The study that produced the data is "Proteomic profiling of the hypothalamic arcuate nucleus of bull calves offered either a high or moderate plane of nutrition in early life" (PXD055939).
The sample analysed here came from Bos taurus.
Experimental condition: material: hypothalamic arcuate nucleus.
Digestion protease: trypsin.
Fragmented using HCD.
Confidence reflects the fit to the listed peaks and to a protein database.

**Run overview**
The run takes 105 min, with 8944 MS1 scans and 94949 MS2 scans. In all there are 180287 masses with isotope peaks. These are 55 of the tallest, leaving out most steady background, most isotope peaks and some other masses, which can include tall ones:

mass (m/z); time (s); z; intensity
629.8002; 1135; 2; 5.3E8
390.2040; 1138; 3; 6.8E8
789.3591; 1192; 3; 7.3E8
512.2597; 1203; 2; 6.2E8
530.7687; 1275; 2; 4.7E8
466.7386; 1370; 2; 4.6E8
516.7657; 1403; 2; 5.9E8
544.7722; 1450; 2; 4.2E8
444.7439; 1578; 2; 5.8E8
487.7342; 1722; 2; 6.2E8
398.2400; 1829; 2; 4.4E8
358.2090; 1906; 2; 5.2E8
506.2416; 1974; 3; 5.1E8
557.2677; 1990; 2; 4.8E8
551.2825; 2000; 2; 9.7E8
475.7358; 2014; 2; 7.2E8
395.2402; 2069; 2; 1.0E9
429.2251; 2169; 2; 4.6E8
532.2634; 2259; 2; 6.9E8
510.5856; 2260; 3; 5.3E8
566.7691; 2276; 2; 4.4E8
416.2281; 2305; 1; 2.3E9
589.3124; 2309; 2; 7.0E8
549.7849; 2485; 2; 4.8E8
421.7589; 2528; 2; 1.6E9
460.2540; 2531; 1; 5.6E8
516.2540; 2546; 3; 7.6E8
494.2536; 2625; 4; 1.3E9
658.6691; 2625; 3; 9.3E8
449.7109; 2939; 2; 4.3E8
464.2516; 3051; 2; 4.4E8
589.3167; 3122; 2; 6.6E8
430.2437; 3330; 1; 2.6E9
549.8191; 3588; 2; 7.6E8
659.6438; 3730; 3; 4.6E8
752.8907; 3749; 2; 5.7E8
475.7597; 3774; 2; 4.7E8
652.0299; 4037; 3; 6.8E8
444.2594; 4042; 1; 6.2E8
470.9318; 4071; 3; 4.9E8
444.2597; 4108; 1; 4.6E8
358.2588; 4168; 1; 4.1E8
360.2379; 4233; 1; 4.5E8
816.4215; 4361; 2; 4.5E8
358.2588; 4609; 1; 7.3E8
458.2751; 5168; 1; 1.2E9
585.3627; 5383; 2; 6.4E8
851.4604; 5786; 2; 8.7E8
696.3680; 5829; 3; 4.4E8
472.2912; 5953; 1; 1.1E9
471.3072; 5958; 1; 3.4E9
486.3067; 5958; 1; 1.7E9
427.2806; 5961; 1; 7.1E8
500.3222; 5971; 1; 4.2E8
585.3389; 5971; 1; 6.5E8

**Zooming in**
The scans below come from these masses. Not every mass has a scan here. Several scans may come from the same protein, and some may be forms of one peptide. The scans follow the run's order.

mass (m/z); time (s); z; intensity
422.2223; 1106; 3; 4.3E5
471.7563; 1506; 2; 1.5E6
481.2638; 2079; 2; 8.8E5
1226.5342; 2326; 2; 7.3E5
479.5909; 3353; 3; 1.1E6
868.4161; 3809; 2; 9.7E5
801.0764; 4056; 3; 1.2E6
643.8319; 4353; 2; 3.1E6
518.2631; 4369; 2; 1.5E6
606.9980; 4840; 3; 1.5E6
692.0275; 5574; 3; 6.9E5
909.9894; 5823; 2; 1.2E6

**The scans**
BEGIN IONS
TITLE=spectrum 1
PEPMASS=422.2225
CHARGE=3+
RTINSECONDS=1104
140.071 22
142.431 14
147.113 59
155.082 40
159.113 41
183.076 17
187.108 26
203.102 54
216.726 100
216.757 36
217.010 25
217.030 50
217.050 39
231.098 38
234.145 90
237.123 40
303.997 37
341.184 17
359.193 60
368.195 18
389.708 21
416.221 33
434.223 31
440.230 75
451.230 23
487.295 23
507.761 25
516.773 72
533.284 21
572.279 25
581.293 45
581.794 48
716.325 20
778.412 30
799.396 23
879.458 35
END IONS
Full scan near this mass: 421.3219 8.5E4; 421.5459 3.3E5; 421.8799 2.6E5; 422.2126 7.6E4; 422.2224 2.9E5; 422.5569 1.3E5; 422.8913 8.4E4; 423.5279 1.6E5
Marked peaks: 147.113 = y1, 359.193 = y3, 778.412 = y6, 389.708 = y6²⁺, 879.458 = y7, 440.230 = y7²⁺, 533.284 = y9²⁺, 341.184 = y3-H2O, 183.076 = b2-NH3, 368.195 = b4-H2O, 416.221 = precursor-H2O³⁺
First choice: QASVTYQKPDK
ID confidence: 99%
From: Syndecan (SDC3, A0AAA9SMH7)

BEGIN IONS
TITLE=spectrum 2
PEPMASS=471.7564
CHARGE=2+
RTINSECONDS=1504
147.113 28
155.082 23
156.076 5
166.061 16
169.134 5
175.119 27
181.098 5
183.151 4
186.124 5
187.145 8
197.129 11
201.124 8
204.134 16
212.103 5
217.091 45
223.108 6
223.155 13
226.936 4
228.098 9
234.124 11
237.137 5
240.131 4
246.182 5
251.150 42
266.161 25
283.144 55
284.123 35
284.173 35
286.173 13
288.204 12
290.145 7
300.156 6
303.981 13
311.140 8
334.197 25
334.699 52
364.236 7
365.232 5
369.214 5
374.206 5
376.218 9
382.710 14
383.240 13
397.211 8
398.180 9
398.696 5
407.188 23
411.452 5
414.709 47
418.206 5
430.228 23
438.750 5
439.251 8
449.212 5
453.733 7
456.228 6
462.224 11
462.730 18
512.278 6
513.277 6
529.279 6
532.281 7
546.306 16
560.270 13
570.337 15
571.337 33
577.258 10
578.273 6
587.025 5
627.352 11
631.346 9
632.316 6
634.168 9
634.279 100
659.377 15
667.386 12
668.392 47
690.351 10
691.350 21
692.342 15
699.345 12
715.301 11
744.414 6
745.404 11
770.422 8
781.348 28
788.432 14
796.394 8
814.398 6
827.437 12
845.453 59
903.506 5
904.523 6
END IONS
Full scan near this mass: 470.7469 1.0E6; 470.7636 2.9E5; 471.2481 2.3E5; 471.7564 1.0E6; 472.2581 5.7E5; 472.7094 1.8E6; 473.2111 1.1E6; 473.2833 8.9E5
Marked peaks: 147.113 = y1, 284.173 = y2, 383.240 = y3, 546.306 = y4, 659.377 = y5, 788.432 = y6, 845.453 = y7, 155.082 = b2, 284.123 = b3, 397.211 = b4, 560.270 = b5, 796.394 = b7, 398.696 = b7²⁺, 266.161 = y2-H2O, 365.232 = y3-H2O, 529.279 = y4-NH3, 770.422 = y6-H2O, 827.437 = y7-H2O, 414.709 = y7-NH3²⁺, 369.214 = a4, 532.281 = a5, 300.156 = int(GEL)
First choice: PGELYVHK
ID confidence: 99%
From: NAD(P) transhydrogenase, mitochondrial (NNT, P11024)

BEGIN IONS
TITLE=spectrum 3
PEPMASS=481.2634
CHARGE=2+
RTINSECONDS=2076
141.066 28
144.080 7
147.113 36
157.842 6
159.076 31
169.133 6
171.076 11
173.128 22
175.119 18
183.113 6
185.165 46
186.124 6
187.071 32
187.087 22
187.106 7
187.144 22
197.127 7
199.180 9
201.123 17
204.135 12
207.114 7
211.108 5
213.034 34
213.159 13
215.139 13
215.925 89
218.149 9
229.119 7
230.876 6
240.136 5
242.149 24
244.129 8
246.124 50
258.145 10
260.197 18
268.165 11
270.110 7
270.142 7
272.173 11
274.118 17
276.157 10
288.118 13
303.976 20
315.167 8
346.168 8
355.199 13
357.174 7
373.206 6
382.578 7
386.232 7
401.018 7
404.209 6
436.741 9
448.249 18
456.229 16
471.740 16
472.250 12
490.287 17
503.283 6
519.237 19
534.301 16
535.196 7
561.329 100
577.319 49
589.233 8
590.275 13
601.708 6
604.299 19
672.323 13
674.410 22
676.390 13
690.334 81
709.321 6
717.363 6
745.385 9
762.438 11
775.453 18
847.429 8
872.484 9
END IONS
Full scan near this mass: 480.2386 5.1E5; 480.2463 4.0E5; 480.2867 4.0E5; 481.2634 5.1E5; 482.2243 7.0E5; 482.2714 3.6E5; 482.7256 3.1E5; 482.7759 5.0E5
Marked peaks: 147.113 = y1, 276.157 = y2, 490.287 = y4, 561.329 = y5, 674.410 = y6, 775.453 = y7, 187.071 = b2, 288.118 = b3, 258.145 = y2-H2O, 872.484 = y8-H2O, 436.741 = y8-H2O²⁺, 270.110 = b3-H2O, 159.076 = a2, 472.250 = precursor-H2O²⁺
First choice: ADTIATIEK
ID confidence: 99%
From: Ubiquitin carboxyl-terminal hydrolase 4 (USP4, A6QR55)

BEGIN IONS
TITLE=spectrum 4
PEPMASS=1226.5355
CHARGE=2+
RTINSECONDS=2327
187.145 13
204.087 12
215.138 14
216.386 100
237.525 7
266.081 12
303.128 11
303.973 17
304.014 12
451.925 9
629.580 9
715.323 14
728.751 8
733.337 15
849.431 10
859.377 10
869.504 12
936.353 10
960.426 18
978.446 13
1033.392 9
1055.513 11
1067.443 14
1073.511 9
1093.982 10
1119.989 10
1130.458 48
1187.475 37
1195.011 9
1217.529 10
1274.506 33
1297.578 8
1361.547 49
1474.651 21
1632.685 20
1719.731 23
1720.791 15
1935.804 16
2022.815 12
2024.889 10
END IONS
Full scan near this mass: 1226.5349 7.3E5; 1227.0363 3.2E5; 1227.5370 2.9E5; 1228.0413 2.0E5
Marked peaks: 266.081 = y2, 936.353 = y8, 1033.392 = y9, 1130.458 = y10, 1187.475 = y11, 1274.506 = y12, 1361.547 = y13, 1474.651 = y14, 1632.685 = y16, 1719.731 = y17, 1935.804 = y19, 2022.815 = y20, 215.138 = b2, 733.337 = b7, 978.446 = b10, 1093.982 = b22²⁺, 1067.443 = y21-NH3²⁺, 715.323 = b7-H2O, 859.377 = b9-H2O, 960.426 = b10-H2O, 1073.511 = b11-H2O, 187.145 = a2, 1217.529 = precursor-H2O²⁺, 303.128 = int(SQS)
First choice: TLSQSSESGTLSSGPPGHTM(ox)EVSC(cam)
ID confidence: 99%
From: Protein NDRG2 (NDRG2, Q3ZBA8)

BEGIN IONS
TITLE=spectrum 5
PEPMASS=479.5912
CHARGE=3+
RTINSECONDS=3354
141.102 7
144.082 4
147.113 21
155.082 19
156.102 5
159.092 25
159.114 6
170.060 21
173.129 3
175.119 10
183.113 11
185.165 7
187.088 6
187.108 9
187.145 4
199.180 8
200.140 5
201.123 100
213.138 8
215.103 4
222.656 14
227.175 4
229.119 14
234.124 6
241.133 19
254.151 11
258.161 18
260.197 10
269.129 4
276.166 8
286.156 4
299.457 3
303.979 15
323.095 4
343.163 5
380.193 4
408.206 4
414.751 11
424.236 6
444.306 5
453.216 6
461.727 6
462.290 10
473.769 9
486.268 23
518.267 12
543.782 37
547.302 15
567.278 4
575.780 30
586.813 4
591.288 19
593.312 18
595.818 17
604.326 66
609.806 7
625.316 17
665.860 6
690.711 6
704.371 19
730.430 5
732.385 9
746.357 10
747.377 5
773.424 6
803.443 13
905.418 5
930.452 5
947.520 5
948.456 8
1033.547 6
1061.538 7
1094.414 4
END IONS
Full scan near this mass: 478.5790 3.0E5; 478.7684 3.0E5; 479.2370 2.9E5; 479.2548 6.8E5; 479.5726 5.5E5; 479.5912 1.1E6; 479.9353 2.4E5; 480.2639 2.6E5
Marked peaks: 147.113 = y1, 260.197 = y2, 462.290 = y4, 424.236 = y8²⁺, 473.769 = y9²⁺, 547.302 = y10²⁺, 604.326 = y11²⁺, 229.119 = b2, 343.163 = b3, 595.818 = y11-NH3²⁺, 201.123 = a2
First choice: DLNFVRGGDTTLK via the M+1 peak
ID confidence: 99%
From: Protein NDRG2 (NDRG2, Q3ZBA8)

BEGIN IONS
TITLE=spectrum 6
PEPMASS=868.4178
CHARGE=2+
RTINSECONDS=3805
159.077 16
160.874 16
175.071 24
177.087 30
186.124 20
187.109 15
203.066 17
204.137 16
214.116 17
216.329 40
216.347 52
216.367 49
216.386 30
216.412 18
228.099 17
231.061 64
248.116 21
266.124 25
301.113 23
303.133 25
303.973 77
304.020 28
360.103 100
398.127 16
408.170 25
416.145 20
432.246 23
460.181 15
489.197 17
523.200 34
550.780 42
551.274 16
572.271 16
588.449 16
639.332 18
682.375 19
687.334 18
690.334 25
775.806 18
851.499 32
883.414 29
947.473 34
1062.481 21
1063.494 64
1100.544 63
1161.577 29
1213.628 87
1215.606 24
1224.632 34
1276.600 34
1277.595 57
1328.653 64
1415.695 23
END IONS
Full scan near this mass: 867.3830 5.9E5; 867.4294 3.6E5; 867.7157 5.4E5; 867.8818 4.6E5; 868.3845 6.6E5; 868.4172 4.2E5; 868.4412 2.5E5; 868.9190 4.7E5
Marked peaks: 177.087 = y2, 408.170 = y5, 523.200 = y6, 266.124 = b3, 1100.544 = b12, 550.780 = b12²⁺, 1213.628 = b13, 1328.653 = b14, 1415.695 = b15, 159.077 = y2-H2O, 303.133 = y4-H2O, 248.116 = b3-H2O, 301.113 = int(DNA)
First choice: GAHPGPGLLDNAIDSGSSA
ID confidence: 90%
From: Syndecan (SDC3, A0AAA9SMH7)

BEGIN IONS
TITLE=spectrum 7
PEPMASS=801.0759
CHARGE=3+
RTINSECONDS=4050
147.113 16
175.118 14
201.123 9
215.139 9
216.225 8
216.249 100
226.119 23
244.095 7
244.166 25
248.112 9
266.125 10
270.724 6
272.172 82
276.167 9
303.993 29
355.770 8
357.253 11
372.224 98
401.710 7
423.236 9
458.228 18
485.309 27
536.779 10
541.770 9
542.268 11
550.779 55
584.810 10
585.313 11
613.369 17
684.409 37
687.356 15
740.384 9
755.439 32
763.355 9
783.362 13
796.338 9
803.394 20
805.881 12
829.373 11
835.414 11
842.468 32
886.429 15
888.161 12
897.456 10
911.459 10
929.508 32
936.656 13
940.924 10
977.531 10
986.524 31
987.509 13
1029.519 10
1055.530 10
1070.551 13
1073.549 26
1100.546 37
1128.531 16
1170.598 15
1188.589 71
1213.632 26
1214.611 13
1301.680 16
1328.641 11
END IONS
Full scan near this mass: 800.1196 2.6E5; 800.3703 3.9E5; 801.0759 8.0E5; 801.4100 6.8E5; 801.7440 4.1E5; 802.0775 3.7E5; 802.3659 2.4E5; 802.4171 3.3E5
Against scan 6, this peptide measures about 665.38 Da heavier. Recurring here: that scan's b3, b12, b12²⁺, b13 and b14. Moved by the same mass: scan 6's y2 to 842.468 (y8 here), y5 to 1073.549 (y11 here), y6 to 1188.589 (y12 here).
Marked peaks: 147.113 = y1, 372.224 = y3, 485.309 = y4, 613.369 = y5, 684.409 = y6, 755.439 = y7, 842.468 = y8, 929.508 = y9, 986.524 = y10, 1073.549 = y11, 1188.589 = y12, 1301.680 = y13, 266.125 = b3, 687.356 = b8, 1029.519 = b11, 1100.546 = b12, 550.779 = b12²⁺, 1213.632 = b13, 1328.641 = b14, 1055.530 = y11-H2O, 248.112 = b3-H2O, 897.456 = b10-H2O, 541.770 = b12-H2O²⁺, 542.268 = b12-NH3²⁺, 886.429 = b20-NH3²⁺, 226.119 = int(PQ)
First choice: GAHPGPGLLDNAIDSGSSAAQLPQK
ID confidence: 99%
From: Syndecan (SDC3, A0AAA9SMH7)

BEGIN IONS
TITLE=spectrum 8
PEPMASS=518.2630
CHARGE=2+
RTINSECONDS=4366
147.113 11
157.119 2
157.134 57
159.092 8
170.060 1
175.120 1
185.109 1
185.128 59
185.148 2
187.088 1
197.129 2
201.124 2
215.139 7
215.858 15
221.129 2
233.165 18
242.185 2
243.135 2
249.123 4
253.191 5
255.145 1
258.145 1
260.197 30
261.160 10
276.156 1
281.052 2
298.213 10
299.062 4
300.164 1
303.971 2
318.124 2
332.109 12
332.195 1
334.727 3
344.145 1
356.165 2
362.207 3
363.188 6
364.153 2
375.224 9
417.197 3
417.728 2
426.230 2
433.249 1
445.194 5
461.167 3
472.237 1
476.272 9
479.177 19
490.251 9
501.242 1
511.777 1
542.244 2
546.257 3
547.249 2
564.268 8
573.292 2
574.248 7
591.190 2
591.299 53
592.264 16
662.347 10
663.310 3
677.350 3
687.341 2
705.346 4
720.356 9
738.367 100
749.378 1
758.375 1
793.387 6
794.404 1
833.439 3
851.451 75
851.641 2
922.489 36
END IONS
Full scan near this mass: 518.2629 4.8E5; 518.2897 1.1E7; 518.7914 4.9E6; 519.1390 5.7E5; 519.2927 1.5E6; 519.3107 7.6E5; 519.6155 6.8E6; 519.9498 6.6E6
Marked peaks: 147.113 = y1, 276.156 = y2, 363.188 = y3, 476.272 = y4, 662.347 = y5, 793.387 = y6, 243.135 = b2, 258.145 = y2-H2O, 356.165 = b3-H2O, 542.244 = b4-H2O, 215.139 = a2, 159.092 = imm W
First choice: ELMWLSEK
ID confidence: 90%
From: Plectin (PLEC, E1BF59)
Looks chimeric with: LAIFTDDIK, charge 2, m/z 518.29; its peaks: 185.128 = b2, 260.197 = y2, 298.213 = b3, 375.224 = y3, 490.251 = y4, 591.299 = y5, 738.367 = y6, 851.451 = y7, 922.489 = y8

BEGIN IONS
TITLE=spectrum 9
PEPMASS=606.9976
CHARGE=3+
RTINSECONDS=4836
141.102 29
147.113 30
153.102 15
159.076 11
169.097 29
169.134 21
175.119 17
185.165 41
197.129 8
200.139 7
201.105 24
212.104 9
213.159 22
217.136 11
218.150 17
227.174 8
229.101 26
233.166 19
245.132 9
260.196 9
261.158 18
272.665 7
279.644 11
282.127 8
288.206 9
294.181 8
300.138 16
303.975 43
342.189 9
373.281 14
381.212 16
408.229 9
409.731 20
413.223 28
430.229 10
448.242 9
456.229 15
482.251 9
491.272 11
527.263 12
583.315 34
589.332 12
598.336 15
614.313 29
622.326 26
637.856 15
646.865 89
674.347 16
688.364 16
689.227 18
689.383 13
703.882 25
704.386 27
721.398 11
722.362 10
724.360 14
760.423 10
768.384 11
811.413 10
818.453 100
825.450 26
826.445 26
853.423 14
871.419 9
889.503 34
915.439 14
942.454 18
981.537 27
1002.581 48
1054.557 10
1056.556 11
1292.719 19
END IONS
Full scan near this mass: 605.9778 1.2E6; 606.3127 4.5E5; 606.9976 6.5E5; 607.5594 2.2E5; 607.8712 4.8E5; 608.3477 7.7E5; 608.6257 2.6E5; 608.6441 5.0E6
Marked peaks: 147.113 = y1, 260.196 = y2, 373.281 = y3, 825.450 = y7, 981.537 = y9, 491.272 = y9²⁺, 598.336 = y11²⁺, 1292.719 = y12, 646.865 = y12²⁺, 703.882 = y13²⁺, 760.423 = y14²⁺, 583.315 = y16³⁺, 169.097 = b2, 300.138 = b3, 413.223 = b4, 527.263 = b5, 589.332 = y11-H2O²⁺, 637.856 = y12-H2O²⁺, 282.127 = b3-H2O, 141.102 = a2, 456.229 = int(PMLN), 704.386 = y13²⁺ M+1
First choice: APMLNPTLGVHEADLLK
ID confidence: 99%
From: NAD(P) transhydrogenase, mitochondrial (NNT, P11024)
Looks chimeric with: VIISLQLTAEK, charge 2, m/z 607.87; its peaks: 213.159 = b2, 448.242 = y4, 689.383 = y6, 889.503 = y8, 1002.581 = y9

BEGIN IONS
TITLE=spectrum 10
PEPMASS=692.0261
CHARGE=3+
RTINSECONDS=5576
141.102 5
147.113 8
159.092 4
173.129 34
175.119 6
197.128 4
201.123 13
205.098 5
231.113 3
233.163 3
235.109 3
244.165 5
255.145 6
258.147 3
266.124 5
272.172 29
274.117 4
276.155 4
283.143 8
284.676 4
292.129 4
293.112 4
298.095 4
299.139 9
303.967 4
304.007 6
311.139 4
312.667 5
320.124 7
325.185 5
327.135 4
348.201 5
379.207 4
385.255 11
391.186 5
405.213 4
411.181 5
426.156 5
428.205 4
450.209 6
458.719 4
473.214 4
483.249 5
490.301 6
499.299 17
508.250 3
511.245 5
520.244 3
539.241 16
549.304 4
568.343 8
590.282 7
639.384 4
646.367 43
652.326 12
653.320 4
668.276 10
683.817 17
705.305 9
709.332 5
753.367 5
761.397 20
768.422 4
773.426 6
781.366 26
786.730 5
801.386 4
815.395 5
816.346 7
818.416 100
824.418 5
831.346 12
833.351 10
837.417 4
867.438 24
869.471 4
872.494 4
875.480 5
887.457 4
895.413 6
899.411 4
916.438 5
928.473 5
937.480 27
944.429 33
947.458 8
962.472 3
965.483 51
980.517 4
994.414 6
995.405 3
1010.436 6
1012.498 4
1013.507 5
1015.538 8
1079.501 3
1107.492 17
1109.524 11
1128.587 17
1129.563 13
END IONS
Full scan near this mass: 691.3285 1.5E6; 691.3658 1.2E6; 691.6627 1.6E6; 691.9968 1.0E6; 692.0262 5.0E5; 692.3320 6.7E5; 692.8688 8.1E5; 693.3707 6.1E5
Marked peaks: 147.113 = y1, 276.155 = y2, 391.186 = y3, 590.282 = y5, 705.305 = y6, 833.351 = y7, 837.417 = y14²⁺, 937.480 = y16²⁺, 201.123 = b2, 1015.538 = b9, 258.147 = y2-H2O, 816.346 = y7-NH3, 928.473 = y16-H2O²⁺, 173.129 = a2
First choice: SITVTRLEDLLQDAQDEK
ID confidence: 99%
From: Plectin (PLEC, E1BF59)
Looks chimeric with: IWHHTFYNELRVAPEEHPVLLTEAPLNPK, charge 5, m/z 690.97; its peaks: 244.165 = y2, 568.343 = y5, 639.384 = y6, 768.422 = y7, 869.471 = y8

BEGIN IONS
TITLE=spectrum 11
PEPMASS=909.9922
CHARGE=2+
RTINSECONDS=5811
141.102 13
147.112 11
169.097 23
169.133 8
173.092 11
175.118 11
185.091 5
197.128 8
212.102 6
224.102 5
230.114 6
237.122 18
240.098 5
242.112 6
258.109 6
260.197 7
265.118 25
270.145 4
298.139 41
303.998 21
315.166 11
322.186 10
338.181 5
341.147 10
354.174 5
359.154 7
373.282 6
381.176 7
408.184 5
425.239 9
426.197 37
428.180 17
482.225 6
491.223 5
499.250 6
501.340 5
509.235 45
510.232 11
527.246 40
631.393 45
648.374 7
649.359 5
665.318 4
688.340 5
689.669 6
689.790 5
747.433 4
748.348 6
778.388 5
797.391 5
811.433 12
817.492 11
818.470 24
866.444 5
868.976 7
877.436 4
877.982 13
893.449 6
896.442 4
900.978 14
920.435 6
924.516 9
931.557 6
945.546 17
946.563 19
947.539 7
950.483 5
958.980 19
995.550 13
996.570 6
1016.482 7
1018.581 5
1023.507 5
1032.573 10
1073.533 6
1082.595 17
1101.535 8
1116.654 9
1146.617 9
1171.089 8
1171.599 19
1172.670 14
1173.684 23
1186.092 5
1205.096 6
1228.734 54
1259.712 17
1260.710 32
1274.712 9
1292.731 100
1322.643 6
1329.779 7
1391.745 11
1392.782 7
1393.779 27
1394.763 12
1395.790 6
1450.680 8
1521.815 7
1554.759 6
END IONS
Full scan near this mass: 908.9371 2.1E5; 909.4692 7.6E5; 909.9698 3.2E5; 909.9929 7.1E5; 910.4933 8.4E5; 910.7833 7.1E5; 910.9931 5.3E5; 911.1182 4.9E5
Marked peaks: 147.112 = y1, 260.197 = y2, 373.282 = y3, 501.340 = y5, 648.374 = y6, 811.433 = y7, 924.516 = y8, 995.550 = y9, 1082.595 = y10, 1292.731 = y12, 1393.779 = y13, 1521.815 = y14, 169.097 = b2, 298.139 = b3, 426.197 = b4, 527.246 = b5, 1171.599 = b11, 931.557 = y9-CH4SO, 1228.734 = y12-CH4SO, 1274.712 = y12-H2O, 1329.779 = y13-CH4SO, 408.184 = b4-H2O, 509.235 = b5-H2O, 877.436 = b9-H2O, 141.102 = a2, 270.145 = a3, 499.250 = a5, 877.982 = precursor-CH4SO²⁺, 900.978 = precursor-H2O²⁺, 341.147 = int(EQT-H2O), 359.154 = int(EQT)
First choice: PAEQTPLSALYM(ox)GALIK
ID confidence: 90%
From: Aldehyde dehydrogenase 1 family member A2 (ALDH1A2, G3X6U1)

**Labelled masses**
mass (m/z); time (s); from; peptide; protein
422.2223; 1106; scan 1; QASVTYQKPDK; SDC3
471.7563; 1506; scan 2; PGELYVHK; NNT
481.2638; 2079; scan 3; ADTIATIEK; USP4
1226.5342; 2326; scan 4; TLSQSSESGTLSSGPPGHTM(ox)EVSC(cam); NDRG2
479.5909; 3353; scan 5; DLNFVRGGDTTLK via the M+1 peak; NDRG2
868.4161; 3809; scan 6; GAHPGPGLLDNAIDSGSSA; SDC3
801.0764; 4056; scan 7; GAHPGPGLLDNAIDSGSSAAQLPQK; SDC3
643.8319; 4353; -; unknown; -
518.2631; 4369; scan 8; ELMWLSEK; PLEC
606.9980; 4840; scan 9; APMLNPTLGVHEADLLK; NNT
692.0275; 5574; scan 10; SITVTRLEDLLQDAQDEK; PLEC
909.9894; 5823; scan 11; PAEQTPLSALYM(ox)GALIK; ALDH1A2

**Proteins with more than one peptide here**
- Scans 1, 6 and 7: 3 peptides of Syndecan (SDC3, A0AAA9SMH7). These scans cover residues 514-538 and 587-597 of its 603 residues.
- Scans 2 and 9: 2 peptides of NAD(P) transhydrogenase, mitochondrial (NNT, P11024). These scans cover residues 130-146 and 359-366 of its 1086 residues.
- Scans 4 and 5: 2 peptides of Protein NDRG2 (NDRG2, Q3ZBA8). These scans cover residues 228-240 and 334-357 of its 357 residues.
- Scans 8 and 10: 2 peptides of Plectin (PLEC, E1BF59). These scans cover residues 754-761 and 880-897 of its 4671 residues.